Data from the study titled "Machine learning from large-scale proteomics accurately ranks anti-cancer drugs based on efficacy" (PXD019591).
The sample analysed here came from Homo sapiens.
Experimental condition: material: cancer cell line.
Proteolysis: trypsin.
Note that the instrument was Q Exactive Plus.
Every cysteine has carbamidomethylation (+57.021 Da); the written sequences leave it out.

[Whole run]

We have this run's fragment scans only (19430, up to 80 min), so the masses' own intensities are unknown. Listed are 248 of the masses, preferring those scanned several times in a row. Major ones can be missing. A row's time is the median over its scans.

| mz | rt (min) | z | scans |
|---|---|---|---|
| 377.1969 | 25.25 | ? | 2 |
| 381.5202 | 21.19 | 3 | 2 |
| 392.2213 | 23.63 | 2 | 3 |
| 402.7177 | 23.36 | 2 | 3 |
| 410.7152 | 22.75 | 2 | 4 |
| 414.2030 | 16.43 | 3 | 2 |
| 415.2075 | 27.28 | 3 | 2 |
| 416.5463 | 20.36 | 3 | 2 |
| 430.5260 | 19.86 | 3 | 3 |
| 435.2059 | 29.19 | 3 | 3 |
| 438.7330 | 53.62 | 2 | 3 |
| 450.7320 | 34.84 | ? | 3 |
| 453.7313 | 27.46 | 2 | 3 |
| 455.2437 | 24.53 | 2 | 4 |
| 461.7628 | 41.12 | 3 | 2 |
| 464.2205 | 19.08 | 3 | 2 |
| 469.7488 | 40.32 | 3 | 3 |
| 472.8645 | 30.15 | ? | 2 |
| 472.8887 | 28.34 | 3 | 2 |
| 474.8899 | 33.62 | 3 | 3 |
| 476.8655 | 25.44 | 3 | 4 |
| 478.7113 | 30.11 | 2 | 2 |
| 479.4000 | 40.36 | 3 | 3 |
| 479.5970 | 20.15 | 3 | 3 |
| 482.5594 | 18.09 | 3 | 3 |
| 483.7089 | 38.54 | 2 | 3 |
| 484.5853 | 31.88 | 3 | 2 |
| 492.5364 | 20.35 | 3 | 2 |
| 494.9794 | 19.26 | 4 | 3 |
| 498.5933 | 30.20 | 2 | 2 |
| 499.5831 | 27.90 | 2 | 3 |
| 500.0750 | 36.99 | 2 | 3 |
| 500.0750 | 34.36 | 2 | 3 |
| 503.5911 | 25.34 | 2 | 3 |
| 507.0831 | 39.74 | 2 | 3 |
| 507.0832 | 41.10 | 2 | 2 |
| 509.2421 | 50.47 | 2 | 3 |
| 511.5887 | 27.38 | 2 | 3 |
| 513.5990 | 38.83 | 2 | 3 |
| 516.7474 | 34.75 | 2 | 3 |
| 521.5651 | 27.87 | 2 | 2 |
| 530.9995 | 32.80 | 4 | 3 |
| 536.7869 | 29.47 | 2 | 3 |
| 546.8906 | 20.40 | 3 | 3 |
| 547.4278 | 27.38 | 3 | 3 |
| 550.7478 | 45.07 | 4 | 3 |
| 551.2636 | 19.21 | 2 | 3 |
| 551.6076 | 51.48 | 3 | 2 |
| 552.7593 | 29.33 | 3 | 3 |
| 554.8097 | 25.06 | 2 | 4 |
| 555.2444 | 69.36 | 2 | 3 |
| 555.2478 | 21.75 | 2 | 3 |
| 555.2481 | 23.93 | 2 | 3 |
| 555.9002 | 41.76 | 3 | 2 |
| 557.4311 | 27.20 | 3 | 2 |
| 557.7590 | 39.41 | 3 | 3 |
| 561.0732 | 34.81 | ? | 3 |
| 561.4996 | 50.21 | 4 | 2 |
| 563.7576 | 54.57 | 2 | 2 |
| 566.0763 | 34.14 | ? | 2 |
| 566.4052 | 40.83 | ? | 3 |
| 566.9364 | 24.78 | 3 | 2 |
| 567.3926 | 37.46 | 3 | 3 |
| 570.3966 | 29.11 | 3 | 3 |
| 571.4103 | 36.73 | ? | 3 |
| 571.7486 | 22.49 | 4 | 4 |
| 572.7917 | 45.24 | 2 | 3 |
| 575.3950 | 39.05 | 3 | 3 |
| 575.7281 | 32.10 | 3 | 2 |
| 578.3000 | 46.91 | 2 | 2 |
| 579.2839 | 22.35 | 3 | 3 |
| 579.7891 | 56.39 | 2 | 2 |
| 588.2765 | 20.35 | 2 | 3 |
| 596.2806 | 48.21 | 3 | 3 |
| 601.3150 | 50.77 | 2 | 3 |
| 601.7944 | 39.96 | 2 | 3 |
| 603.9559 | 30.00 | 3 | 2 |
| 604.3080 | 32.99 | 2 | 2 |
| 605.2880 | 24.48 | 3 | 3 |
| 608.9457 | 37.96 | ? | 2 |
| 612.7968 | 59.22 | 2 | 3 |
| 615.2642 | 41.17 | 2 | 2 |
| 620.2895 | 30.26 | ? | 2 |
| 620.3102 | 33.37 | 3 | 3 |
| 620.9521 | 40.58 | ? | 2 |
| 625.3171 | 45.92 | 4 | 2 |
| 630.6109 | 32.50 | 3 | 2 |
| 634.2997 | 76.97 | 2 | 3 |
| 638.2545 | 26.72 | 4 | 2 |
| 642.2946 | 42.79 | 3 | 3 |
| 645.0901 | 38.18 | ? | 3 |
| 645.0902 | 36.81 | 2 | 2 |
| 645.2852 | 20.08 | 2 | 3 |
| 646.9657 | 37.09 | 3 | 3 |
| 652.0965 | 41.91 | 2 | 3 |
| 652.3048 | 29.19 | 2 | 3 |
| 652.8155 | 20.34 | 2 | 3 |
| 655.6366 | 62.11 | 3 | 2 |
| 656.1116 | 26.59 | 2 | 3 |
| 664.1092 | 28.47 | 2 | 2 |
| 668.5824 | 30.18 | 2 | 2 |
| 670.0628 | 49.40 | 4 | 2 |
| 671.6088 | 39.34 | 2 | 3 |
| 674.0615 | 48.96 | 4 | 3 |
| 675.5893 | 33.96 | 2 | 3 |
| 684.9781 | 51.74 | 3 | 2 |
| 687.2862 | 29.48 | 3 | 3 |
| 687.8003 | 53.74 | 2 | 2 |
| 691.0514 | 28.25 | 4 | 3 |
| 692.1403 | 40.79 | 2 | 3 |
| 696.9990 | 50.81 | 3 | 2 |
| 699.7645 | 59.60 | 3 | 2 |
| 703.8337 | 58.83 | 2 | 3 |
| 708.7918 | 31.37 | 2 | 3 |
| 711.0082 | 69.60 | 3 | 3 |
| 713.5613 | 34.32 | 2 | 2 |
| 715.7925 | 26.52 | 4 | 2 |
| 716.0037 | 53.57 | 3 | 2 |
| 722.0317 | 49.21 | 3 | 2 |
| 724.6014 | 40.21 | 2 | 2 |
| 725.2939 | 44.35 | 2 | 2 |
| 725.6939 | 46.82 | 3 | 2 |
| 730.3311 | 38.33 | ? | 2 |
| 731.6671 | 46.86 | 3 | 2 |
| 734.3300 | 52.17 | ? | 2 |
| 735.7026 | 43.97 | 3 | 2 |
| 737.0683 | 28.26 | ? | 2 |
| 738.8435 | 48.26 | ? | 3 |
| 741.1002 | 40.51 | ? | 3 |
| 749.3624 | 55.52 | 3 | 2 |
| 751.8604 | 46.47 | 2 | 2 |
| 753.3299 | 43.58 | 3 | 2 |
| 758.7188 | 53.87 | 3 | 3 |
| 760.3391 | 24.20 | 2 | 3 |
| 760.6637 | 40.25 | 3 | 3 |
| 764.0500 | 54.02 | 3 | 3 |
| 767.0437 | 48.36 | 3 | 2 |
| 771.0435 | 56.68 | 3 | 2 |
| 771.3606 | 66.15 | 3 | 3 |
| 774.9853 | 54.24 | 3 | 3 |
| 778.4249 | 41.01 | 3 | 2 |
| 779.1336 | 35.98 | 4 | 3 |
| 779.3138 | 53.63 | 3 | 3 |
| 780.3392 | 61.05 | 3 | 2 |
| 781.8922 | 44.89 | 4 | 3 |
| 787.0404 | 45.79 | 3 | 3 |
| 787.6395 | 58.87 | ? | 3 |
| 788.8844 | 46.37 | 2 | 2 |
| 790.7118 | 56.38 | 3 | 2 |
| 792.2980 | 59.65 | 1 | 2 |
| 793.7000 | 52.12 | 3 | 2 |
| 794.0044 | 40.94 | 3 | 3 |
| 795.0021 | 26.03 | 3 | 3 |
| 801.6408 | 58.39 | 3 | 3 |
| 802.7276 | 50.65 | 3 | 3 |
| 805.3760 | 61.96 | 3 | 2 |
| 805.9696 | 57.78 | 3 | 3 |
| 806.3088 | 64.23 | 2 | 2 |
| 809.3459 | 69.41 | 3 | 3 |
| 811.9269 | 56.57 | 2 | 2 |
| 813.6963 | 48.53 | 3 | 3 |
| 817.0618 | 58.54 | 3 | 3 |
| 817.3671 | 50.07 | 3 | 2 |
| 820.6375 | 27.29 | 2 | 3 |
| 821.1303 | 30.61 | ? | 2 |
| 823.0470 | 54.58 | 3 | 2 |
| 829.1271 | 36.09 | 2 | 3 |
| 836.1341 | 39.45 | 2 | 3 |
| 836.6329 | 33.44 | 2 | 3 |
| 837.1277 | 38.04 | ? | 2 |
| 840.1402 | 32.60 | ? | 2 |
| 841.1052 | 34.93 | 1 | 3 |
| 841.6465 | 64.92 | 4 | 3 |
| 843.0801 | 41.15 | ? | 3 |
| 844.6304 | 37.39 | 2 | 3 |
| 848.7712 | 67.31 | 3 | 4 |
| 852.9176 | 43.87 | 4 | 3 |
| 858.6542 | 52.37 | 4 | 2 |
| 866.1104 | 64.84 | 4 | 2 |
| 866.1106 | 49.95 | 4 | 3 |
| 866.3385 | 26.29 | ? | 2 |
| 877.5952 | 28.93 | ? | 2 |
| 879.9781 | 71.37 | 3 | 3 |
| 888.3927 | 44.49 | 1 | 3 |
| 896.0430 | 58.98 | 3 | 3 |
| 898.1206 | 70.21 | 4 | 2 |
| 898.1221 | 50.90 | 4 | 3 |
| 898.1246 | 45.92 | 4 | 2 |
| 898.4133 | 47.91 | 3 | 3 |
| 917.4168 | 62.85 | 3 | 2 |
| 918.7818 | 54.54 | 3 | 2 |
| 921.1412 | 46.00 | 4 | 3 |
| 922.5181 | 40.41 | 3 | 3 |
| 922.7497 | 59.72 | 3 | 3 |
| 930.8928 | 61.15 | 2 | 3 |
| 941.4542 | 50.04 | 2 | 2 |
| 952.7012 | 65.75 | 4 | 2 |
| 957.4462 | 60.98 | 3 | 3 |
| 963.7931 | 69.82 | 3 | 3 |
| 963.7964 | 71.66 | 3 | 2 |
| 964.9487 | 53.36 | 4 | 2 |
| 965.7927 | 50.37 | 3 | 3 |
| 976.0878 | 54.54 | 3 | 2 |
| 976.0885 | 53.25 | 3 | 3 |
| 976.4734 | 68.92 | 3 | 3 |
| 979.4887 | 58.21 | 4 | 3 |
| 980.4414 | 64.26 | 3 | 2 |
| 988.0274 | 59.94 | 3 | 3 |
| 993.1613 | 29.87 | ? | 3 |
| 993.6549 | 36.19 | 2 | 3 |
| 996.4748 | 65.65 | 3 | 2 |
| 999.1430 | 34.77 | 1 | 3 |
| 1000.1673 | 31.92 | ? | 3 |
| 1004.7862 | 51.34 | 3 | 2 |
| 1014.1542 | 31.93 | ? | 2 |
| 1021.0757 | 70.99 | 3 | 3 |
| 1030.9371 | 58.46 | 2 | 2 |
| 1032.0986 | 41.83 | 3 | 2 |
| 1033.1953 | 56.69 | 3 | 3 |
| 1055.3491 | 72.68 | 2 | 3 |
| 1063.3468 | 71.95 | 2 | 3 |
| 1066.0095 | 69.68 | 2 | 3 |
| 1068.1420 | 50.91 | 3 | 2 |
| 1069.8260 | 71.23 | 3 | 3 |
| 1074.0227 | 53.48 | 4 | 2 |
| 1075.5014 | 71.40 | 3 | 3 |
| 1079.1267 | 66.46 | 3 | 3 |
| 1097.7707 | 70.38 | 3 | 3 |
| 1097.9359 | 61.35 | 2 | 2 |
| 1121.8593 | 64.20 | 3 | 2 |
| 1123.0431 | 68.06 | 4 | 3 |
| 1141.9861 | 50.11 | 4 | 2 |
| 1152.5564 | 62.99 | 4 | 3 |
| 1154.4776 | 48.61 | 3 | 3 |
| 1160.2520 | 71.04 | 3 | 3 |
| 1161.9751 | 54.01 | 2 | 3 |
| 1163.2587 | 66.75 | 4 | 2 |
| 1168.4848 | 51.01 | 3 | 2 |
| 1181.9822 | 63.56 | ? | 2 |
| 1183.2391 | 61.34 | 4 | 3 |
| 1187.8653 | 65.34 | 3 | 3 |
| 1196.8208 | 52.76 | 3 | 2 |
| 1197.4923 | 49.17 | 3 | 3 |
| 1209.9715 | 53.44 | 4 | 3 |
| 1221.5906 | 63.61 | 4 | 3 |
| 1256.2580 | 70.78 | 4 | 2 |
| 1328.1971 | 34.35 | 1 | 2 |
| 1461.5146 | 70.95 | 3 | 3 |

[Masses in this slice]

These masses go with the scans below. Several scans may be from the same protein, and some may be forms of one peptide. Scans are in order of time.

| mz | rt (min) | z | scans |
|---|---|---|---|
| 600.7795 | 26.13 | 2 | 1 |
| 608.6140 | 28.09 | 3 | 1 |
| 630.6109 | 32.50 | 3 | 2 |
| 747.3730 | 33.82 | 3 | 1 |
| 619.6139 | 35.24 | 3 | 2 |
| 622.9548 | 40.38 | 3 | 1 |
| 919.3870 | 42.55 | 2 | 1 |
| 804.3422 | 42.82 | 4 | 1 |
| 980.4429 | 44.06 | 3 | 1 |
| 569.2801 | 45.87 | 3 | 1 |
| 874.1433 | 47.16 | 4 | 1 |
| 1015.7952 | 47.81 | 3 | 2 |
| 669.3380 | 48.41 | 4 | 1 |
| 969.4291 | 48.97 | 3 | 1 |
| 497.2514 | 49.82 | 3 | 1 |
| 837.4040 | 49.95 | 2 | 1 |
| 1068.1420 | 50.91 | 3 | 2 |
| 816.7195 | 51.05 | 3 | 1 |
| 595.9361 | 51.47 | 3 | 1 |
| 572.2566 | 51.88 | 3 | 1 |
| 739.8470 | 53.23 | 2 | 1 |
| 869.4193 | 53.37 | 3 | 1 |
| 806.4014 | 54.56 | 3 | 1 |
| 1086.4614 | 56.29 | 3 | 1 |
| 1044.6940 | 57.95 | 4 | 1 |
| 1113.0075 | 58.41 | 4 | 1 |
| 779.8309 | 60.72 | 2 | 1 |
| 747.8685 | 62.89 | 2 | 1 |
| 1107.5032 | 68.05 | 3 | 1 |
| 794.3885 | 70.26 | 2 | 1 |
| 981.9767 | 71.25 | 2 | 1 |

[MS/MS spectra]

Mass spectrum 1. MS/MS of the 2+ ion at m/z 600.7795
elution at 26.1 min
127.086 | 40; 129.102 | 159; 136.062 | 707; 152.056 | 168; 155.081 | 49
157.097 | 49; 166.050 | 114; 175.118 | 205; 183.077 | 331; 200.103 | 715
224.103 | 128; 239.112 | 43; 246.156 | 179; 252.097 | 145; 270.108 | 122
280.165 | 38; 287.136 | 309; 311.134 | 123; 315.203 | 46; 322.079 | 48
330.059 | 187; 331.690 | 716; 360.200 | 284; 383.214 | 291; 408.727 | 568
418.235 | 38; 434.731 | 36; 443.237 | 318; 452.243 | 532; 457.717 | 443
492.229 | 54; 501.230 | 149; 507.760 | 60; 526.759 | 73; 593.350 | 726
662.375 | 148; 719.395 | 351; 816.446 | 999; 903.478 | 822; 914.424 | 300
Explained peaks: {"y(1) +R": 175.118, "y(2) +A": 246.156, "y(3) +H": 383.214, "y(5) +PL": 593.350, "y(8) +PGS[+79.9663]": 914.424, "y(8)^2": 457.717, "y(9)^2 +S": 501.230, "b(2) +AQ": 200.103, "b(3) +S": 287.136, "y(6)-H3PO4": 662.375, "y(6)-H3PO4^2": 331.690, "y(7)-H3PO4": 719.395, "y(7)-H3PO4^2": 360.200, "y(8)-H3PO4": 816.446, "y(8)-H3PO4^2": 408.727, "y(9)-H3PO4": 903.478, "y(9)-H3PO4^2": 452.243, "y(9)-H2O^2": 492.229, "b(2)-NH3": 183.077, "b(3)-NH3": 270.108, "int PG-CO": 127.086, "int PG": 155.081, "int PGS[+79.9663]": 322.079}
Assignment: AQSPGS[+79.9663]PLHAR
Match probability: 0.99

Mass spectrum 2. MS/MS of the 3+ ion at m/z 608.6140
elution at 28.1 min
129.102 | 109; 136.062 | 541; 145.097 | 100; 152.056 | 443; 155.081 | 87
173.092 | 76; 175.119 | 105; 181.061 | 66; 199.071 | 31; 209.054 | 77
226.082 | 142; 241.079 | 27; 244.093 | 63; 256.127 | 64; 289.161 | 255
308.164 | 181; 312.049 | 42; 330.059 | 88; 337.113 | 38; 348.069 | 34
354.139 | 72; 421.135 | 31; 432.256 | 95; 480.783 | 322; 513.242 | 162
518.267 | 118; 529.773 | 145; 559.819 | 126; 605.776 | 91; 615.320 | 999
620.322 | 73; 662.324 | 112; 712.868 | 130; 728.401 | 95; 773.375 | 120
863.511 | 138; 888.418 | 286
Explained peaks: {"y(1) +R": 175.119, "y(2) +N": 289.161, "y(5) +GAT": 518.267, "y(6) +P": 615.320, "y(6)^2": 308.164, "y(7) +I": 728.401, "b(2) +AT": 173.092, "y(12)-H3PO4^2": 620.322, "y(14)-H3PO4^2": 712.868, "b(2)-H2O": 155.081, "a(2)": 145.097}
Assignment: ATEGQGS[+79.9663]EQKIPGATNR
Match probability: 0.99

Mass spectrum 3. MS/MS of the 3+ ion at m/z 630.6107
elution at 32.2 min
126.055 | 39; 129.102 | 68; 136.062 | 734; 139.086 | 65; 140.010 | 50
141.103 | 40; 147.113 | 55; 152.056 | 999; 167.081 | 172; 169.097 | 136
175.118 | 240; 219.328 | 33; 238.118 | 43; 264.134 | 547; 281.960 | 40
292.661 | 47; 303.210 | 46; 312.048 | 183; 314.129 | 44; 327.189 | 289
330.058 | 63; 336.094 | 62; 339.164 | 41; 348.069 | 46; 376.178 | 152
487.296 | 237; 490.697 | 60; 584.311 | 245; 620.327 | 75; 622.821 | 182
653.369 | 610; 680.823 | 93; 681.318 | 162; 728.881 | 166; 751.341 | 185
Explained peaks: {"y(1) +R": 175.118, "y(2) +K": 303.210, "y(4) +PS": 487.296, "y(6) +PS[+79.9663]": 751.341, "y(6)^2": 376.178, "y(13)^2": 680.823, "b(2) +AP": 169.097, "b(3) +S[+79.9663]": 336.094, "y(6)-H3PO4": 653.369, "y(6)-H3PO4^2": 327.189, "y(15)-H3PO4^2": 728.881, "b(3)-H3PO4": 238.118, "a(2)": 141.103, "int PPGS": 339.164}
Assignment: APS[+79.9663]PPPPGSEAAPS[+79.9663]PSKR
Match probability: 0.90

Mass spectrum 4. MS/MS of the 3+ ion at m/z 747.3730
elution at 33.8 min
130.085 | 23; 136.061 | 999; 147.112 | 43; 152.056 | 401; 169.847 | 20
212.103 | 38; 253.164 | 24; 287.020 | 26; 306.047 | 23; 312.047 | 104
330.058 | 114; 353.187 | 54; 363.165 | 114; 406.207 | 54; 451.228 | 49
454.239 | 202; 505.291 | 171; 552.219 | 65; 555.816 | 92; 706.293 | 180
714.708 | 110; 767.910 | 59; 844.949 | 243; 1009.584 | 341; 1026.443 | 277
Explained peaks: {"y(1) +K": 147.112, "y(9)": 1009.584, "y(9)^2": 505.291, "y(10)^2 +T": 555.816, "y(14)^2": 767.910, "y(16)^2 +PG": 844.949, "b(4)": 552.219, "b(6) +PG": 706.293, "y(1)-NH3": 130.085, "b(2)-NH3": 253.164, "b(4)-H3PO4": 454.239, "b(7)-H3PO4^2": 353.187, "precursor-H3PO4^3": 714.708}
Assignment: LRS[+79.9663]DPGPPTETPSQRPSPLK
Match probability: 0.90

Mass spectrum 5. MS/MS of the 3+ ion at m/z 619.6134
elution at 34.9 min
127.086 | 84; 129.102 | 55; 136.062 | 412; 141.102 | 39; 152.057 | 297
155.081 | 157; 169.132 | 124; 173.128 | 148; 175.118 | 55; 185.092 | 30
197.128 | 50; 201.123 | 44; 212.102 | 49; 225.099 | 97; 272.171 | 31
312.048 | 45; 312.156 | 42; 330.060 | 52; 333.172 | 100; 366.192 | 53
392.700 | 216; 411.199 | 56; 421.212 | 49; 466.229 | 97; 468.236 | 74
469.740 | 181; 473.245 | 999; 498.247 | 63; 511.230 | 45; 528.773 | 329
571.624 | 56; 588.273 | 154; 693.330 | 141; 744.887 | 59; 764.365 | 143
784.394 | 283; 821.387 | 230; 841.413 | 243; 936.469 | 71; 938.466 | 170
Explained peaks: {"y(1) +R": 175.118, "y(4) +PSN": 473.245, "y(5) +D": 588.273, "y(7) +PV": 784.394, "y(7)^2": 392.700, "y(8) +G": 841.413, "y(8)^2": 421.212, "y(9) +P": 938.466, "y(9)^2": 469.740, "y(10)^2 +G": 498.247, "b(2) +SH": 225.099, "b(5) +SQA": 511.230, "b(7)-H3PO4": 693.330, "b(8)-H3PO4": 764.365, "b(9)-H3PO4": 821.387, "b(9)-H3PO4^2": 411.199, "int GP-CO": 127.086, "int GP": 155.081, "int PV-CO": 169.132, "int PS": 185.092, "int PV": 197.128, "int GPG": 212.102, "int PVD": 312.156, "int PGPVD": 466.229}
Assignment: SHSQAS[+79.9663]LAGPGPVDPSNR
Match probability: 0.85
Other candidates: SHS[+79.9663]QASLAGPGPVDPSNR (0.10)

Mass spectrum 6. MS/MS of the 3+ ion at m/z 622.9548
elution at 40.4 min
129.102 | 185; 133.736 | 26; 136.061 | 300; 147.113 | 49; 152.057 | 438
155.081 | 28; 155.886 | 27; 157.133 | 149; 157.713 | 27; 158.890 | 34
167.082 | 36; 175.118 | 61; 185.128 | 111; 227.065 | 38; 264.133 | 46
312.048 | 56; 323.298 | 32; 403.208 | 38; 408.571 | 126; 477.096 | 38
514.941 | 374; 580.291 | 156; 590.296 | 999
Explained peaks: -
Assignment: not identified

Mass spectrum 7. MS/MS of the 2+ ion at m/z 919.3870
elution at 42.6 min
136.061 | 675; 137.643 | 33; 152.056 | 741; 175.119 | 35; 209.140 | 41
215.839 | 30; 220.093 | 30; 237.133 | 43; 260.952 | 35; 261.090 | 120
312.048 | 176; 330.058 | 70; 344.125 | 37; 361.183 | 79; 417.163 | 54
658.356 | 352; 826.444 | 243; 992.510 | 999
Explained peaks: {"y(1) +R": 175.119, "y(3) +GE": 361.183, "y(6) +PSL": 658.356, "y(8) +PA": 826.444, "b(2) +ME": 261.090, "y(10)-H3PO4": 992.510, "b(3)-H2O": 344.125, "int TEAD": 417.163}
Assignment: METEADAPS[+79.9663]PAPSLGER
Match probability: 0.90

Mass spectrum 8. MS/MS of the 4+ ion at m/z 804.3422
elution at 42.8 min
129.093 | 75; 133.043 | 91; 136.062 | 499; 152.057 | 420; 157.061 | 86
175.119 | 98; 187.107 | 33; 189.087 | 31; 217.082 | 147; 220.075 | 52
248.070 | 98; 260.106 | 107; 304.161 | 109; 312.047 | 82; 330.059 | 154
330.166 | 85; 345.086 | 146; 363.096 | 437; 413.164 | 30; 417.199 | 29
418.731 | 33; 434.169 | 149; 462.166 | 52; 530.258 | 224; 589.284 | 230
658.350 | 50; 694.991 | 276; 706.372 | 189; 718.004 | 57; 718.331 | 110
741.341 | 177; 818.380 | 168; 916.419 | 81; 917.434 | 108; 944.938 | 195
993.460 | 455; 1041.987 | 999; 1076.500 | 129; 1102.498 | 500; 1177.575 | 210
Explained peaks: {"y(1) +R": 175.119, "y(2) +E": 304.161, "y(4) +PE": 530.258, "y(5) +K": 658.350, "y(6) +C": 818.380, "y(7) +V": 917.434, "y(9) +PY": 1177.575, "y(9)^2": 589.284, "y(14)^2": 916.419, "y(15)^2 +G": 944.938, "y(16)^2 +P": 993.460, "y(17)^2 +P": 1041.987, "y(17)^3": 694.991, "b(2) +CS": 248.070, "b(3) +D": 363.096, "b(4) +V": 462.166, "y(18)-H3PO4^2": 1076.500, "b(3)-H2O": 345.086, "a(1)": 133.043, "a(2)": 220.075, "a(4)": 434.169, "int VS": 187.107, "int SE-CO": 189.087, "int SE": 217.082, "int VC": 260.106, "int SEL": 330.166, "int SELS": 417.199}
Assignment: CSDVSELSSS[+79.9663]PPGPYHQEPYVCKPEER
Match probability: 0.80
Other candidates: CSDVSELS[+79.9663]SSPPGPYHQEPYVCKPEER (0.05)

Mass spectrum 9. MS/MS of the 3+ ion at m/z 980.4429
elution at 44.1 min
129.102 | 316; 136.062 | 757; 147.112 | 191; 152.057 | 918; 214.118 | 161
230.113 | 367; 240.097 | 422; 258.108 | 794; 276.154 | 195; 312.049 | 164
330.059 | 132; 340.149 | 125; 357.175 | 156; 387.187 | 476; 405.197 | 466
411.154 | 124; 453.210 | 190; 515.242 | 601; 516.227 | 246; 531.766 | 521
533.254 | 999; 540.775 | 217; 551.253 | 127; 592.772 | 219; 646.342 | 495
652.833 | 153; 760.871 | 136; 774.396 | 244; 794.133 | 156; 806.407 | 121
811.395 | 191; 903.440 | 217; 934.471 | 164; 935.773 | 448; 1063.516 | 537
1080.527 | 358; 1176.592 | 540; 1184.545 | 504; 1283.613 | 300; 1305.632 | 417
Explained peaks: {"y(1) +K": 147.112, "y(2) +E": 276.154, "y(3) +E": 405.197, "y(4) +Q": 533.254, "y(5) +I": 646.342, "y(6) +Q": 774.396, "y(7) +E": 903.440, "b(2) +QE": 258.108, "b(3) +V": 357.175, "b(9)^2": 540.775, "y(1)-H2O": 129.102, "y(3)-H2O": 387.187, "y(4)-H2O": 515.242, "y(4)-NH3": 516.227, "b(2)-H2O": 240.097, "b(3)-NH3": 340.149, "b(4)-H2O": 453.210, "b(7)-NH3": 806.407, "b(8)-NH3": 934.471, "b(9)-NH3": 1063.516, "b(9)-H2O^2": 531.766, "b(10)-NH3": 1176.592, "b(11)-NH3": 1305.632, "b(11)-H2O^2": 652.833, "b(13)-H3PO4^2": 760.871, "b(14)-H3PO4^2": 811.395, "a(2)": 230.113, "int VN": 214.118}
Assignment: QEVNPVRQEIES[+79.9663]ETTSEEQIQEEK
Match probability: 0.85
Other candidates: QEVNPVRQEIESET[+79.9663]TSEEQIQEEK (0.05)

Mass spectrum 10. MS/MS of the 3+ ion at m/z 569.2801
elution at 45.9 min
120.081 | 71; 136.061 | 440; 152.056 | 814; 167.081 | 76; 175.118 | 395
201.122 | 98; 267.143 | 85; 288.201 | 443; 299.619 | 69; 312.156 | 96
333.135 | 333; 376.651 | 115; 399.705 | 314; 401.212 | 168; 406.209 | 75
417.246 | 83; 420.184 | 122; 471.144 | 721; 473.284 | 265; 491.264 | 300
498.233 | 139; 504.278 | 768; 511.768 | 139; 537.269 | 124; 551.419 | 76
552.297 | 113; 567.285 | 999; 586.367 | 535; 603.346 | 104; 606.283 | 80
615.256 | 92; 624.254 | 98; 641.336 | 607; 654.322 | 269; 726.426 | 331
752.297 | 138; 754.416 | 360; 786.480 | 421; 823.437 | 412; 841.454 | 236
Explained peaks: {"y(1) +R": 175.118, "y(3) +PE": 401.212, "y(5)^2 +PS[+79.9663]": 333.135, "y(6) +S": 752.297, "y(6)^2": 376.651, "b(7)": 641.336, "b(8) +L": 754.416, "b(9) +S": 841.454, "y(6)-H3PO4": 654.322, "b(6)-NH3": 567.285, "b(9)-H2O": 823.437, "a(8)": 726.426}
Assignment: ARGEIGGLSLSPS[+79.9663]PER
Match probability: 0.90

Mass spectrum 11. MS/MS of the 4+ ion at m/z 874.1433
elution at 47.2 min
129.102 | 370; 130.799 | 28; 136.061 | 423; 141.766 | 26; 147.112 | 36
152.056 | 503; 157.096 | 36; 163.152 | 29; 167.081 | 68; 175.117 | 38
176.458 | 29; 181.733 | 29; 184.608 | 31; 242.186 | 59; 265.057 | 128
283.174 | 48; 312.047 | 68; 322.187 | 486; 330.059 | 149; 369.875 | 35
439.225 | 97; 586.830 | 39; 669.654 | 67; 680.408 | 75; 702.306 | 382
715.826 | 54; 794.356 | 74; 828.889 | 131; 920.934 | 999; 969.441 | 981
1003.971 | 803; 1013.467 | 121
Explained peaks: {"y(1) +R": 175.117, "y(2) +F": 322.187, "y(15)^2": 828.889, "y(17)^2 +PS": 920.934, "y(19)^3 +PS[+79.9663]": 702.306, "b(2) +LK": 242.186, "b(8)": 680.408, "y(19)-H3PO4^2": 1003.971, "int GV-CO": 129.102, "int GV": 157.096, "int PS[+79.9663]": 265.057, "int KPG": 283.174}
Assignment: LKPGGVGAPSSSSPS[+79.9663]PS[+79.9663]PSARPGPPPSEEAMDFR
Match probability: 0.20
Other candidates: LKPGGVGAPSSSS[+79.9663]PSPS[+79.9663]PSARPGPPPSEEAMDFR (0.20); LKPGGVGAPS[+79.9663]SSSPSPS[+79.9663]PSARPGPPPSEEAMDFR (0.05); LKPGGVGAPSS[+79.9663]SSPSPS[+79.9663]PSARPGPPPSEEAMDFR (0.05)

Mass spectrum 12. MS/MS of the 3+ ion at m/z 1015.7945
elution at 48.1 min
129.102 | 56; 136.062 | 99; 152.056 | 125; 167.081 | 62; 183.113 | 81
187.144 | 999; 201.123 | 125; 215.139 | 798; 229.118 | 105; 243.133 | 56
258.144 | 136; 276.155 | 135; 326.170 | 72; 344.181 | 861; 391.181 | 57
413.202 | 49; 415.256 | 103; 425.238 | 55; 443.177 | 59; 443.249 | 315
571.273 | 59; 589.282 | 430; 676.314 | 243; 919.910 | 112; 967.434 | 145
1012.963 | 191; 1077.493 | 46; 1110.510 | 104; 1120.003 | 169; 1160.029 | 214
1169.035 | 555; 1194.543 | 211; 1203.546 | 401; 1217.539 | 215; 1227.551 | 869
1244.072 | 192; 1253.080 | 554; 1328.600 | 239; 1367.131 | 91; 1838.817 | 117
Explained peaks: {"y(2) +EK": 276.155, "y(3) +D": 391.181, "y(5) +PT": 589.282, "y(6) +S": 676.314, "y(8) +YQ": 967.434, "y(10) +PY": 1227.551, "y(11) +T": 1328.600, "y(17)": 1838.817, "y(17)^2": 919.910, "y(19)^2 +SV": 1012.963, "y(22)^2 +PSQ": 1169.035, "b(2) +TL": 215.139, "b(3) +E": 344.181, "b(4) +V": 443.249, "y(1)-H2O": 129.102, "y(2)-H2O": 258.144, "y(5)-H2O": 571.273, "y(22)-H2O^2": 1160.029, "y(23)-H3PO4^2": 1203.546, "y(24)-H3PO4^2": 1253.080, "y(26)-H3PO4^2": 1367.131, "b(3)-H2O": 326.170, "b(4)-H2O": 425.238, "a(2)": 187.144, "a(4)": 415.256, "int VT-H2O": 183.113, "int VT": 201.123, "int EV": 229.118, "int LE": 243.133, "int PTDE": 443.177}
Assignment: TLEVVS[+79.9663]PSQSVTGSAGHTPYYQSPTDEK
Match probability: 0.85
Other candidates: TLEVVSPS[+79.9663]QSVTGSAGHTPYYQSPTDEK (0.10)

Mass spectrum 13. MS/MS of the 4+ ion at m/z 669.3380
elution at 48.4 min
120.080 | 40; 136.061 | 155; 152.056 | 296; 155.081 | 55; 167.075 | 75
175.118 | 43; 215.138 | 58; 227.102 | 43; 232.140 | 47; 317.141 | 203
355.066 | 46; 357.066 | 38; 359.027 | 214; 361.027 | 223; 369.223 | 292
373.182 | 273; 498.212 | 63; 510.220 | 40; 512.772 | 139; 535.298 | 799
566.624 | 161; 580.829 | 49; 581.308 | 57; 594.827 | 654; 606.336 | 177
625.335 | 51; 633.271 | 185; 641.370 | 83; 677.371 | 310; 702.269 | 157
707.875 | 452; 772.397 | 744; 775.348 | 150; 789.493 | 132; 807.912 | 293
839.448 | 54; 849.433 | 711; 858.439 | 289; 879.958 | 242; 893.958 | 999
Explained peaks: {"y(1) +R": 175.118, "y(3) +PP": 369.223, "y(5) +PS[+79.9663]": 633.271, "y(5)^2": 317.141, "y(7) +AA": 775.348, "b(3) +TRD": 373.182, "b(11)^2": 594.827, "b(13)^2 +PE": 707.875, "b(14)^2 +E": 772.397, "b(15)^2 +A": 807.912, "b(16)^2 +T": 858.439, "b(17)^2 +A": 893.958, "y(5)-H3PO4": 535.298, "y(6)-H3PO4": 606.336, "y(7)-H3PO4": 677.371, "b(16)-H2O^2": 849.433, "int PG": 155.081, "int PE": 227.102}
Assignment: TRDPTPRPPGLPEEATALAAPS[+79.9663]PPR
Match probability: 0.99

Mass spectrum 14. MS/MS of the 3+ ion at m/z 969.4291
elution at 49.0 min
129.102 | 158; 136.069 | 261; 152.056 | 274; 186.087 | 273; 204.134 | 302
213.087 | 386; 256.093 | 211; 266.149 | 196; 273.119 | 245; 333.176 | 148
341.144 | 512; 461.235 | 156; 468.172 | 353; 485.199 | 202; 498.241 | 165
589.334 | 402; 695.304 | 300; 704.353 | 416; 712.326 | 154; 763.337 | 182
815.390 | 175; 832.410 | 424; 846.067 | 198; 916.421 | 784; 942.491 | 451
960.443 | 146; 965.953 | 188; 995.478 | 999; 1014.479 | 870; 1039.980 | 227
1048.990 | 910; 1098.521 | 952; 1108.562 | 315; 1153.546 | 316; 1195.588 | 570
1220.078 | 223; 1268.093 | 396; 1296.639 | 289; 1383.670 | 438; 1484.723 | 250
Explained peaks: {"y(2) +GK": 204.134, "y(3) +E": 333.176, "y(4) +Q": 461.235, "y(5) +K": 589.334, "y(6) +D": 704.353, "y(7) +Q": 832.410, "y(8) +Y": 995.478, "y(8)^2": 498.241, "y(9) +L": 1108.562, "y(10) +S": 1195.588, "y(11) +T": 1296.639, "y(12) +S": 1383.670, "y(13) +T": 1484.723, "y(16)^2 +SEM": 916.421, "y(17)^2 +V": 965.953, "y(18)^2 +P": 1014.479, "b(2) +QG": 186.087, "b(3) +S": 273.119, "b(5) +PD": 485.199, "b(7) +QV": 712.326, "y(1)-H2O": 129.102, "y(7)-NH3": 815.390, "y(19)-H3PO4^2": 1048.990, "y(20)-H3PO4^2": 1098.521, "y(22)-H3PO4^2": 1220.078, "b(3)-NH3": 256.093, "b(5)-NH3": 468.172, "b(7)-NH3": 695.304, "int PD": 213.087, "int PDQ": 341.144}
Assignment: QGSPDQVS[+79.9663]PVSEMTSTSLYQDKQEGK
Match probability: 0.99

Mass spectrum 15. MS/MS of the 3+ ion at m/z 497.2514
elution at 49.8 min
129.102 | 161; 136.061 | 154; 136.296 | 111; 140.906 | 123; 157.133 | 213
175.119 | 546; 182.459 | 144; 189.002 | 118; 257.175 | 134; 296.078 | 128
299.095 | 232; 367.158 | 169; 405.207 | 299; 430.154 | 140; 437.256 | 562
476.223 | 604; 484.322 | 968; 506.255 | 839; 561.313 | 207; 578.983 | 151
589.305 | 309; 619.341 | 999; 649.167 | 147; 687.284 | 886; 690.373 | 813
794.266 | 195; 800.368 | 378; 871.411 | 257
Explained peaks: {"y(1) +R": 175.119, "y(3) +TE": 405.207, "y(4) +T": 506.255, "y(5) +I": 619.341, "y(6) +A": 690.373, "b(5)": 687.284, "b(6) +L": 800.368, "b(7) +A": 871.411, "b(4)-H3PO4": 476.223, "b(5)-H3PO4": 589.305}
Assignment: RSS[+79.9663]YLLAITTER
Match probability: 0.55
Other candidates: RS[+79.9663]SYLLAITTER (0.40)

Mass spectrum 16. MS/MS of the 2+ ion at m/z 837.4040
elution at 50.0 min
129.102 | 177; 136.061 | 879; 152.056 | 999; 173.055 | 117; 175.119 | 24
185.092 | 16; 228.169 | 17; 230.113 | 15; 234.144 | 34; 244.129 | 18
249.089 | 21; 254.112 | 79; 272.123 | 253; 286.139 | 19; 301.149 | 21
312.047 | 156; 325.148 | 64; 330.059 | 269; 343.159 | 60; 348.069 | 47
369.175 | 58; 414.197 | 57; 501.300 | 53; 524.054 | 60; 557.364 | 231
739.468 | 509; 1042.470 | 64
Explained peaks: -
Assignment: unassigned

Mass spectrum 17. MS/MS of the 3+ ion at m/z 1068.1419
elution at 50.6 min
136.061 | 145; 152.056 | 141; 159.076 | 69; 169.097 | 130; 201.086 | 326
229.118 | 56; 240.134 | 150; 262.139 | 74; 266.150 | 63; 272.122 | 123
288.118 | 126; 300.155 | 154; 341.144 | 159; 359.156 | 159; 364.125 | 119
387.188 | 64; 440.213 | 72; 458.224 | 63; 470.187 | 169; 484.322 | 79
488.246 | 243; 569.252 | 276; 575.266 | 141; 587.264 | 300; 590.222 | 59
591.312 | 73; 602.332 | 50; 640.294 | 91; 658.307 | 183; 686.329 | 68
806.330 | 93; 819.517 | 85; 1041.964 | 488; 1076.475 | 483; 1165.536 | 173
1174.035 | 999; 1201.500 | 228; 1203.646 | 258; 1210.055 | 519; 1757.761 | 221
Explained peaks: {"y(2) +DK": 262.139, "y(5) +SPE": 575.266, "y(7) +CA": 806.330, "y(15)": 1757.761, "y(18)^2 +PEV": 1041.964, "b(4)": 387.188, "b(5) +A": 458.224, "b(6) +E": 587.264, "b(7) +V": 686.329, "y(19)-H3PO4^2": 1076.475, "y(22)-H3PO4^2": 1210.055, "b(2)-H2O": 169.097, "b(3)-H2O": 240.134, "b(5)-H2O": 440.213, "b(6)-H2O": 569.252, "int SA": 159.076, "int AE": 201.086, "int EV": 229.118, "int AEA": 272.122, "int SAE": 288.118, "int AEV": 300.155, "int TQE-H2O": 341.144, "int TQE": 359.156, "int PVS[+79.9663]": 364.125, "int PVS[+79.9663]PE": 590.222}
Assignment: VSAEAEVAPVS[+79.9663]PEVTQEVVEEHCASPEDK
Match probability: 0.90

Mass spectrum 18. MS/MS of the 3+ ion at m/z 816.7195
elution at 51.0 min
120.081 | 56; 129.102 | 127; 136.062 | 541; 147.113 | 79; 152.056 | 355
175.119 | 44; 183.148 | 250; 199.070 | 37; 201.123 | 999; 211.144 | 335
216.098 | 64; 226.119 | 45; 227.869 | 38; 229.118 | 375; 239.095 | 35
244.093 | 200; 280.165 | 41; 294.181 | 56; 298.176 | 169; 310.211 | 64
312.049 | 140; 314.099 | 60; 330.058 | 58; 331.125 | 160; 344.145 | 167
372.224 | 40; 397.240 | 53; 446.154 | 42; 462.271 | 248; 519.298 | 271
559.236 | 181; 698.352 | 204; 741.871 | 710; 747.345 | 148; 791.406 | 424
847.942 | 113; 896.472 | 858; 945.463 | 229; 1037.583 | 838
Explained peaks: {"y(1) +K": 147.113, "y(2) +F": 294.181, "y(4) +PA": 462.271, "y(9)": 1037.583, "y(9)^2": 519.298, "y(13)^2": 747.345, "y(17)^2": 945.463, "b(2) +DL": 229.118, "b(3) +D": 344.145, "b(5) +QS": 559.236, "y(1)-H2O": 129.102, "y(13)-H3PO4^2": 698.352, "y(14)-H3PO4^2": 741.871, "y(15)-H3PO4^2": 791.406, "y(16)-H3PO4^2": 847.942, "y(17)-H3PO4^2": 896.472, "a(2)": 201.123, "int PL-CO": 183.148, "int PL": 211.144, "int QS": 216.098, "int PQ": 226.119, "int DQ": 244.093, "int SPL-H2O": 280.165, "int SPL": 298.176, "int PLV": 310.211, "int DQS": 331.125, "imm. F": 120.081}
Assignment: DLDQSPLVSSSDS[+79.9663]PPRPQPAFK
Match probability: 0.60
Other candidates: DLDQSPLVSSS[+79.9663]DSPPRPQPAFK (0.20); DLDQSPLVSS[+79.9663]SDSPPRPQPAFK (0.20)

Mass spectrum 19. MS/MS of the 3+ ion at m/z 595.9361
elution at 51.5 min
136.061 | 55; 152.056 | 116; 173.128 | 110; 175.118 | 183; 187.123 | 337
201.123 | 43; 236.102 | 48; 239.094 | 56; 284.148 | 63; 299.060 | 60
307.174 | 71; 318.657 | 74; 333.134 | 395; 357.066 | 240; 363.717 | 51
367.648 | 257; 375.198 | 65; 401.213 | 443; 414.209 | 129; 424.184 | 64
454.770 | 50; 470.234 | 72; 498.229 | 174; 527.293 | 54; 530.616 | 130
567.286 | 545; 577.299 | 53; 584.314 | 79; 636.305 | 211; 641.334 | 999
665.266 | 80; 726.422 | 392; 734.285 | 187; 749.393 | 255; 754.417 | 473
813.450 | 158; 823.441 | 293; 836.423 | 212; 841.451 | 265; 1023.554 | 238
Against scan 10, this peptide measures about 79.97 Da heavier. Recurring here: that scan's b(7), b(8), b(9), y(1), y(3) and y(5)^2.
Explained peaks: {"y(1) +R": 175.118, "y(3) +PE": 401.213, "y(5) +PS[+79.9663]": 665.266, "y(5)^2": 333.134, "b(4)": 414.209, "b(5) +I": 527.293, "b(6) +G": 584.314, "b(7) +G": 641.334, "b(8) +L": 754.417, "b(9) +S": 841.451, "y(4)-H3PO4": 470.234, "y(6)-H3PO4": 734.285, "y(6)-H3PO4^2": 367.648, "y(7)-H3PO4^2": 424.184, "b(6)-NH3": 567.286, "b(6)-NH3^2": 284.148, "b(9)-H2O": 823.441, "b(11)-H3PO4": 1023.554, "a(8)": 726.422, "a(9)": 813.450, "int LS-CO": 173.128, "int LS": 201.123}
Assignment: ARGEIGGLSLS[+79.9663]PS[+79.9663]PER
Match probability: 0.99

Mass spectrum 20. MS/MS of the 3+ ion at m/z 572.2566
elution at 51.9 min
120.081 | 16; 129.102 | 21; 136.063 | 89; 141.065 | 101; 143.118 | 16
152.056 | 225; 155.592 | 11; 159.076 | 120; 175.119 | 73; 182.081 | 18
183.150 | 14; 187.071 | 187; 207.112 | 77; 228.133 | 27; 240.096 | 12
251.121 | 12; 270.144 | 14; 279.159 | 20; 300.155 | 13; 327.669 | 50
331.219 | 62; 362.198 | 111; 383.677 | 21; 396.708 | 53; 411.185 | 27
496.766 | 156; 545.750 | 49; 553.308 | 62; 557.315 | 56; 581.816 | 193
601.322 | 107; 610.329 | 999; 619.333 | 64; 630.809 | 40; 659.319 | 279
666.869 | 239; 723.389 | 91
Explained peaks: {"y(1) +R": 175.119, "y(2) +R": 331.219, "y(4) +PE": 557.315, "y(4)^2": 279.159, "y(6)^2 +PS[+79.9663]": 411.185, "b(2) +GE": 187.071, "b(3) +I": 300.155, "y(6)-H3PO4": 723.389, "y(6)-H3PO4^2": 362.198, "y(9)-H3PO4^2": 545.750, "y(11)-H3PO4^2": 630.809, "y(12)-H3PO4^2": 659.319, "a(2)": 159.076, "int IGG": 228.133}
Assignment: GEIGGLSLS[+79.9663]PS[+79.9663]PERR
Match probability: 0.75
Other candidates: GEIGGLS[+79.9663]LSPS[+79.9663]PERR (0.25)

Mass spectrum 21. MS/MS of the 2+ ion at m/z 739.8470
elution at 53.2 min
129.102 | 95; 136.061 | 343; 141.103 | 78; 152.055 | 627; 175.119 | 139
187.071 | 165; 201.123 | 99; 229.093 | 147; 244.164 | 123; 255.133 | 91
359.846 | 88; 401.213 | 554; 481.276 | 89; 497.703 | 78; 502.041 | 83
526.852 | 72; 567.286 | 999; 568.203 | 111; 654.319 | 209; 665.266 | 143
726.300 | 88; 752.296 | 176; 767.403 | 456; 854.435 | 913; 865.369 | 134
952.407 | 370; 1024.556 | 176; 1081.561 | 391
Against scan 10, this peptide measures about 227.14 Da lighter. Recurring here: that scan's y(1), y(3) and y(6).
Explained peaks: {"y(1) +R": 175.119, "y(3) +PE": 401.213, "y(4) +S[+79.9663]": 568.203, "y(5) +P": 665.266, "y(6) +S": 752.296, "y(7) +L": 865.369, "y(8) +S": 952.407, "b(2) +GE": 187.071, "y(5)-H3PO4": 567.286, "y(6)-H3PO4": 654.319, "y(7)-H3PO4": 767.403, "y(8)-H3PO4": 854.435, "y(10)-H3PO4": 1024.556, "y(11)-H3PO4": 1081.561, "int LS": 201.123}
Assignment: GEIGGLSLSPS[+79.9663]PER
Match probability: 0.99

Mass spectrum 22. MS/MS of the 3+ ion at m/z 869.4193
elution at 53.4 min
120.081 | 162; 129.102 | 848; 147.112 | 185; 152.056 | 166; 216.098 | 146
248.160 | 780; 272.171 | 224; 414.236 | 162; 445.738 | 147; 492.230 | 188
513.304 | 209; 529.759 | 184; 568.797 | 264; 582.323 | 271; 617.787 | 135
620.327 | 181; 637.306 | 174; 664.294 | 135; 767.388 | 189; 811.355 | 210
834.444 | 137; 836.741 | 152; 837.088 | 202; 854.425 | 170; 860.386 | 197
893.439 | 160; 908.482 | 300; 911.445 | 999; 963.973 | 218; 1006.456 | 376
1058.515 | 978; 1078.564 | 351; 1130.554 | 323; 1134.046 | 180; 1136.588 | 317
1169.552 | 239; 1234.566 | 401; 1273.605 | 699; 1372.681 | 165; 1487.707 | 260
Explained peaks: {"y(1) +K": 147.112, "y(2) +T": 248.160, "y(4) +ED": 492.230, "y(5) +K": 620.327, "y(6) +F": 767.388, "y(7) +S": 854.425, "y(8) +G": 911.445, "y(9) +F": 1058.515, "y(9)^2": 529.759, "y(11) +SQ": 1273.605, "y(11)^2": 637.306, "y(12) +V": 1372.681, "y(13) +D": 1487.707, "y(17)^2": 963.973, "b(4)": 414.236, "b(5) +V": 513.304, "b(9)": 1006.456, "b(11) +ID": 1234.566, "b(11)^2": 617.787, "y(1)-H2O": 129.102, "y(8)-H2O": 893.439, "y(10)-NH3": 1169.552, "y(21)-H3PO4^2": 1134.046, "b(6)-H3PO4": 582.323, "b(8)-H2O": 860.386, "b(9)-H3PO4": 908.482, "b(11)-H3PO4": 1136.588, "b(11)-H3PO4^2": 568.797, "int SQ": 216.098, "imm. F": 120.081}
Assignment: KLGDVS[+79.9663]PTQIDVSQFGSFKEDTK
Match probability: 0.99

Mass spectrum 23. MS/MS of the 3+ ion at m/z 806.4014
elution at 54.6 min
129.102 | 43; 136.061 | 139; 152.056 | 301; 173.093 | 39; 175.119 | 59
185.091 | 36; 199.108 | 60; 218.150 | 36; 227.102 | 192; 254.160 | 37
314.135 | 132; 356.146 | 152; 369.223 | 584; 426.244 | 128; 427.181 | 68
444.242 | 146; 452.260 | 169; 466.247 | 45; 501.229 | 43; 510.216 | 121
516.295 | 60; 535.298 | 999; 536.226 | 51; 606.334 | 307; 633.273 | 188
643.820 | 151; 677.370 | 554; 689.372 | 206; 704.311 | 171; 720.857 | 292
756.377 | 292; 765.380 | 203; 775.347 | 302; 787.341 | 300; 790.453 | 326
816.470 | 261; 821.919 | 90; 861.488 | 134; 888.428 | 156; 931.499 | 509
Against scan 13, this peptide measures about 257.14 Da lighter. The peaks in common include scan 13's y(1), y(3), y(5) and y(7). Shifted by that mass, divided by the ion's charge: that scan's b(11)^2 to 466.247 (b(9)^2 here), b(14)^2 to 643.820 (b(12)^2 here), b(17)^2 to 765.380 (b(15)^2 here).
Explained peaks: {"y(1) +R": 175.119, "y(3) +PP": 369.223, "y(4) +S[+79.9663]": 536.226, "y(5) +P": 633.273, "y(6) +A": 704.311, "y(7) +A": 775.347, "y(8) +L": 888.428, "b(3) +DPT": 314.135, "b(9)": 931.499, "b(9)^2": 466.247, "b(12)^2 +PEE": 643.820, "b(15)^2 +ATA": 765.380, "b(16)^2 +L": 821.919, "y(2)-H2O": 254.160, "y(5)-H3PO4": 535.298, "y(6)-H3PO4": 606.334, "y(7)-H3PO4": 677.370, "y(8)-H3PO4": 790.453, "y(9)-H3PO4": 861.488, "b(14)-H2O^2": 720.857, "b(15)-H2O^2": 756.377, "a(2)": 185.091, "int AT": 173.093, "int PT": 199.108, "int PE": 227.102, "int PEE": 356.146, "int PEEA": 427.181, "int PTPR": 452.260}
Assignment: DPTPRPPGLPEEATALAAPS[+79.9663]PPR
Match probability: 0.99

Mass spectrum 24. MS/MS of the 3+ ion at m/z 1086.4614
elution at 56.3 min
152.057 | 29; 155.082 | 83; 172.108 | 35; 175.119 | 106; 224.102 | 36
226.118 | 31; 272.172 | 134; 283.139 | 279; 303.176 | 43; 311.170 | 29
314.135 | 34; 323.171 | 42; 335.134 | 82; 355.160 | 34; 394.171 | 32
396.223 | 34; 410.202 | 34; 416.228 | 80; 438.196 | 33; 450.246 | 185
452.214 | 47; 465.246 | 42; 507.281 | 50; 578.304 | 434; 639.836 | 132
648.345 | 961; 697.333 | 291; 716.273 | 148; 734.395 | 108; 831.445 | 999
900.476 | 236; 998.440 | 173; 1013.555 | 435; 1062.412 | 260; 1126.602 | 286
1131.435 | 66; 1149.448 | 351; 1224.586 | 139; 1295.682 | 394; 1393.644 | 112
Explained peaks: {"y(1) +R": 175.119, "y(2) +Q": 303.176, "y(3) +F": 450.246, "y(4) +Q": 578.304, "y(6) +GV": 734.395, "y(7) +P": 831.445, "y(7)^2": 416.228, "y(8) +S[+79.9663]": 998.440, "y(12)": 1393.644, "y(12)^2": 697.333, "b(4)": 438.196, "b(9)": 1062.412, "b(10) +S": 1149.448, "y(8)-H3PO4": 900.476, "y(9)-H3PO4": 1013.555, "y(9)-H3PO4^2": 507.281, "y(12)-H3PO4": 1295.682, "y(12)-H3PO4^2": 648.345, "b(10)-H2O": 1131.435, "a(4)": 410.202, "int PG": 155.082, "int PQ": 226.118, "int PGQ": 283.139, "int PTD": 314.135, "int PPQ": 323.171, "int PQE": 355.160, "int PGQL": 396.223, "int PPQE": 452.214}
Assignment: DPPQECSTFSPTDSGEEPGQLS[+79.9663]PGVQFQR
Match probability: 0.90

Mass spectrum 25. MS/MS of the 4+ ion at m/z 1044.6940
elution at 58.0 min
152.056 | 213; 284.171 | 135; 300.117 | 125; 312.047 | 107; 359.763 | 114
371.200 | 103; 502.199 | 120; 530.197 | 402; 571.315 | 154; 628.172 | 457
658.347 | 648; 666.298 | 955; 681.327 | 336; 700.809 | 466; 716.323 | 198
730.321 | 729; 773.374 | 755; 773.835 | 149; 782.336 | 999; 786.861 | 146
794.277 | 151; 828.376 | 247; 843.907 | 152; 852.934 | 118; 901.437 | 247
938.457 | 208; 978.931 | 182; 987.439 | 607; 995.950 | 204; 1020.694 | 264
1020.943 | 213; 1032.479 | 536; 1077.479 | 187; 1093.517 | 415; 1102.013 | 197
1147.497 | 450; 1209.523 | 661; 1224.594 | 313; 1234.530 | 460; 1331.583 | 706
Explained peaks: {"y(2) +HK": 284.171, "y(3) +S": 371.200, "y(5) +SL": 571.315, "y(6) +S": 658.347, "y(7) +D": 773.374, "y(8) +Q": 901.437, "y(9) +M": 1032.479, "y(10) +D": 1147.497, "y(11) +S": 1234.530, "y(12) +P": 1331.583, "y(12)^2": 666.298, "b(5)": 628.172, "b(14)^2": 730.321, "b(15)^2 +I": 786.861, "b(19)^2": 987.439, "y(13)-H3PO4^2": 700.809, "y(14)-H3PO4^2": 782.336, "b(5)-H3PO4": 530.197, "b(13)-H3PO4": 1224.594, "b(14)-H3PO4^2": 681.327, "b(16)-H2O^2": 828.376, "b(19)-H3PO4^2": 938.457, "b(19)-NH3^2": 978.931, "b(21)-H2O^2": 1077.479, "b(22)-H3PO4^2": 1102.013, "int PSD": 300.117}
Assignment: [-17.0265]-QS[+79.9663]PDHPTVGAGVLHITENGPTEVDYS[+79.9663]PSDMQDSSLSHK
Match probability: 0.98

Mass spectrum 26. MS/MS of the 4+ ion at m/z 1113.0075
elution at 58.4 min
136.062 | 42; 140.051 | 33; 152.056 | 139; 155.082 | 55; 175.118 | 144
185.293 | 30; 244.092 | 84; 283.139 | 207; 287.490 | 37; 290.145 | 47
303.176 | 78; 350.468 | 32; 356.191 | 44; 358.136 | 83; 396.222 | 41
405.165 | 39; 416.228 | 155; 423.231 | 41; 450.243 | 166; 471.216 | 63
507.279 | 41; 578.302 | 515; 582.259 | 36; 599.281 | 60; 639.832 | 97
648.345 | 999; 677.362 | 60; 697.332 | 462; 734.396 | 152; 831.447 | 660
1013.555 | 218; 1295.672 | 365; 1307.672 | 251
Relative to scan 24, this peptide measures about 1191.64 Da heavier. The peaks in common include scan 24's y(1), y(2), y(3), y(4), y(6), y(7), y(7)^2 and y(12)^2.
Explained peaks: {"y(1) +R": 175.118, "y(2) +Q": 303.176, "y(3) +F": 450.243, "y(4) +Q": 578.302, "y(5) +V": 677.362, "y(6) +G": 734.396, "y(7) +P": 831.447, "y(7)^2": 416.228, "y(12)^2": 697.332, "b(2) +NE": 244.092, "b(3) +N": 358.136, "b(4) +L": 471.216, "b(5) +Q": 599.281, "b(12)": 1307.672, "y(9)-H3PO4": 1013.555, "y(9)-H3PO4^2": 507.279, "y(12)-H3PO4": 1295.672, "y(12)-H3PO4^2": 648.345, "b(5)-NH3": 582.259, "int GP": 155.082, "int PGQ": 283.139, "int NLQ": 356.191, "int QLGP": 396.222}
Assignment: NENLQLGPLGRDPPQECSTFSPTDSGEEPGQLS[+79.9663]PGVQFQR
Match probability: 0.90

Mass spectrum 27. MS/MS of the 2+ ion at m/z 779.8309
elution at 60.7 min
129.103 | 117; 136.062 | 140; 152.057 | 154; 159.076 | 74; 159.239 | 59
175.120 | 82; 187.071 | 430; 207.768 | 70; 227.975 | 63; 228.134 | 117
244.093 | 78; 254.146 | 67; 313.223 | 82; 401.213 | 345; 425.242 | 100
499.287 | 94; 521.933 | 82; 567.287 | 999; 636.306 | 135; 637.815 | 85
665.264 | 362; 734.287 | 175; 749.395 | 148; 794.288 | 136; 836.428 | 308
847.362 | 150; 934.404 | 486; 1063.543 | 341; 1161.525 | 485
Relative to scan 21, this peptide measures about 79.97 Da heavier. Recurring here: that scan's b(2), y(1), y(3) and y(5).
Explained peaks: {"y(1) +R": 175.120, "y(3) +PE": 401.213, "y(5) +PS[+79.9663]": 665.264, "b(2) +GE": 187.071, "y(5)-H3PO4": 567.287, "y(6)-H3PO4": 734.287, "y(7)-H3PO4": 847.362, "y(8)-H3PO4": 934.404, "y(11)-H3PO4": 1161.525, "y(12)-H3PO4^2": 637.815, "a(2)": 159.076, "int IGG": 228.134}
Assignment: GEIGGLSLS[+79.9663]PS[+79.9663]PER
Match probability: 0.98

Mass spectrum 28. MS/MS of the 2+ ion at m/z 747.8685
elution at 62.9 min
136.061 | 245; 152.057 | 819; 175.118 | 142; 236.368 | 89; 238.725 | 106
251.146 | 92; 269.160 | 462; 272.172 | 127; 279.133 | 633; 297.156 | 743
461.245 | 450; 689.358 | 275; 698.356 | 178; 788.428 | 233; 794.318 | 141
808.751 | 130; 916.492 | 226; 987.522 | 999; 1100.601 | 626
Explained peaks: {"y(1) +R": 175.118, "y(4) +QSA": 461.245, "y(6) +LD": 689.358, "y(7) +V": 788.428, "y(8) +Q": 916.492, "y(9) +A": 987.522, "y(10) +L": 1100.601, "b(3)-H3PO4": 297.156}
Assignment: NS[+79.9663]ILAQVLDQSAR
Match probability: 0.99

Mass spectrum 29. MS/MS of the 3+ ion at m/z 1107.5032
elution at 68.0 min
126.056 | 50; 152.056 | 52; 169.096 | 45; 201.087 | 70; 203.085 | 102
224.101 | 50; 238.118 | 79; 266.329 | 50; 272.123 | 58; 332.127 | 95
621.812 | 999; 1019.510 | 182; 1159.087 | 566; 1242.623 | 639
Explained peaks: {"y(10)": 1242.623, "y(10)^2": 621.812, "y(17)^2": 1019.510, "b(2) +MA": 203.085, "b(3) +E": 332.127, "y(20)-H3PO4^2": 1159.087, "int AP": 169.096, "int AE": 201.087, "int AEA": 272.123}
Assignment: MAEAPAS[+79.9663]PAPLS[+79.9663]PLEVELDPEFEPQSRPR
Match probability: 0.60

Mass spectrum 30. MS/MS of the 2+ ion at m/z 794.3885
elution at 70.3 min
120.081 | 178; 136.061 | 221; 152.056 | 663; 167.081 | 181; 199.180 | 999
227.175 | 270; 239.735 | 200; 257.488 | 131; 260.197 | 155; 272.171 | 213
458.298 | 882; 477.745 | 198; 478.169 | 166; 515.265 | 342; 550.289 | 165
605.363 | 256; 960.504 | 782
Explained peaks: {"y(2) +LK": 260.197, "y(4) +PT": 458.298, "y(5) +F": 605.363, "y(8) +PEE": 960.504, "b(2) +LL": 227.175, "y(9)-H3PO4^2": 515.265, "a(2)": 199.180, "imm. F": 120.081}
Assignment: LLSFS[+79.9663]PEEFPTLK
Match probability: 0.95

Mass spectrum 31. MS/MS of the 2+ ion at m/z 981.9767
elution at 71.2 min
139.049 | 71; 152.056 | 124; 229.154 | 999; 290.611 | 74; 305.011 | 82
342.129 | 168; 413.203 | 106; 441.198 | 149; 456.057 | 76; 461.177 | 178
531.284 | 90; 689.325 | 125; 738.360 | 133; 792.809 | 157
Explained peaks: {"y(2) +PL": 229.154, "y(6)": 689.325, "b(3) +DPE": 342.129, "b(4) +V": 441.198, "b(7) +PTV": 738.360, "a(4)": 413.203, "int PS[+79.9663]PV": 461.177}
Assignment: DPEVPTVPAEAPAPS[+79.9663]PVPL
Match probability: 0.90

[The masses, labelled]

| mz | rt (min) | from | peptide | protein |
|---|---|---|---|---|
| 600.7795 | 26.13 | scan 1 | AQSPGS[+79.9663]PLHAR | SHROOM2 |
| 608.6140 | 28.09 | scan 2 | ATEGQGS[+79.9663]EQKIPGATNR | SERPINC1 of Bos taurus, a contaminant |
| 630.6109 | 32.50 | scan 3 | APS[+79.9663]PPPPGSEAAPS[+79.9663]PSKR | SCARF2 |
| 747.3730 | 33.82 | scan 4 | LRS[+79.9663]DPGPPTETPSQRPSPLK | FGD1 |
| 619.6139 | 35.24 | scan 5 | SHSQAS[+79.9663]LAGPGPVDPSNR (site uncertain) | CGN |
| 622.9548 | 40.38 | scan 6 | no label | - |
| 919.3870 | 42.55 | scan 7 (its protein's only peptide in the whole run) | METEADAPS[+79.9663]PAPSLGER | CHD3 (rests on one peptide) |
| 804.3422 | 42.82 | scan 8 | CSDVSELSSS[+79.9663]PPGPYHQEPYVCKPEER (site uncertain) | PRKAB1 |
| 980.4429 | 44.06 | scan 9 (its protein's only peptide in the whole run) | QEVNPVRQEIES[+79.9663]ETTSEEQIQEEK (site uncertain) | VCAN (rests on one peptide) |
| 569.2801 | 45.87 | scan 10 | ARGEIGGLSLSPS[+79.9663]PER | SCARF2 |
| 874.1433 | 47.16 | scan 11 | LKPGGVGAPSSSSPS[+79.9663]PS[+79.9663]PSARPGPPPSEEAMDFR (only a guess) | SYMPK, if the peptide is right |
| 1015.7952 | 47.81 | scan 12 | TLEVVS[+79.9663]PSQSVTGSAGHTPYYQSPTDEK (site uncertain) | MAP1B |
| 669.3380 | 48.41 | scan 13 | TRDPTPRPPGLPEEATALAAPS[+79.9663]PPR | SCARF2 |
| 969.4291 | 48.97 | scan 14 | QGSPDQVS[+79.9663]PVSEMTSTSLYQDKQEGK | MAP1B |
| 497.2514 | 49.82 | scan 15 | RSS[+79.9663]YLLAITTER (site uncertain) | ARHGAP23 |
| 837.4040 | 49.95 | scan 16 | no label | - |
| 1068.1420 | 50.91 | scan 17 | VSAEAEVAPVS[+79.9663]PEVTQEVVEEHCASPEDK | MAP1B |
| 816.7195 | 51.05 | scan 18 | DLDQSPLVSSSDS[+79.9663]PPRPQPAFK (site uncertain) | RTN4 |
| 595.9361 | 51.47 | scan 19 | ARGEIGGLSLS[+79.9663]PS[+79.9663]PER | SCARF2 |
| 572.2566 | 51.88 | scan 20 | GEIGGLSLS[+79.9663]PS[+79.9663]PERR (site uncertain) | SCARF2 |
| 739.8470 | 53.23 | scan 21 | GEIGGLSLSPS[+79.9663]PER | SCARF2 |
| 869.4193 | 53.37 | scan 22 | KLGDVS[+79.9663]PTQIDVSQFGSFKEDTK | MAP1B |
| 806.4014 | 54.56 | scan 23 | DPTPRPPGLPEEATALAAPS[+79.9663]PPR | SCARF2 |
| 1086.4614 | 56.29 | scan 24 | DPPQECSTFSPTDSGEEPGQLS[+79.9663]PGVQFQR | CDK18 |
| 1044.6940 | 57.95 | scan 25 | [-17.0265]-QS[+79.9663]PDHPTVGAGVLHITENGPTEVDYS[+79.9663]PSDMQDSSLSHK | MAP1B |
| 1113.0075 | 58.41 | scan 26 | NENLQLGPLGRDPPQECSTFSPTDSGEEPGQLS[+79.9663]PGVQFQR | CDK18 |
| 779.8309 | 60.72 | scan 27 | GEIGGLSLS[+79.9663]PS[+79.9663]PER | SCARF2 |
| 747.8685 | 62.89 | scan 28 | NS[+79.9663]ILAQVLDQSAR | PDCD5 |
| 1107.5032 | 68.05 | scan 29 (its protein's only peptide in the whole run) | MAEAPAS[+79.9663]PAPLS[+79.9663]PLEVELDPEFEPQSRPR (uncertain) | FOXO3B (or a close relative), if the peptide is right (rests on one peptide) |
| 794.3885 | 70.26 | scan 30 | LLSFS[+79.9663]PEEFPTLK | PRRC2B |
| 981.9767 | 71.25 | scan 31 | DPEVPTVPAEAPAPS[+79.9663]PVPL | SCARF2 |

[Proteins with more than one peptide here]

- Scans 3, 10, 13, 19, 20, 21, 23, 27 and 31: 7 peptides of Scavenger receptor class F member 2 (SCARF2, Q96GP6). These scans cover residues 577-595, 641-657, 685-702 and 721-745 of its 871 residues.
- Scans 12, 14, 17, 22 and 25: 5 peptides of Microtubule-associated protein 1B (MAP1B, P46821). These scans cover residues 1288-1344, 1436-1461, 1496-1518 and 1665-1702 of its 2468 residues.
- Scans 24 and 26: 2 peptides of Cyclin-dependent kinase 18 (CDK18, Q07002). These scans cover residues 42-81 of its 474 residues.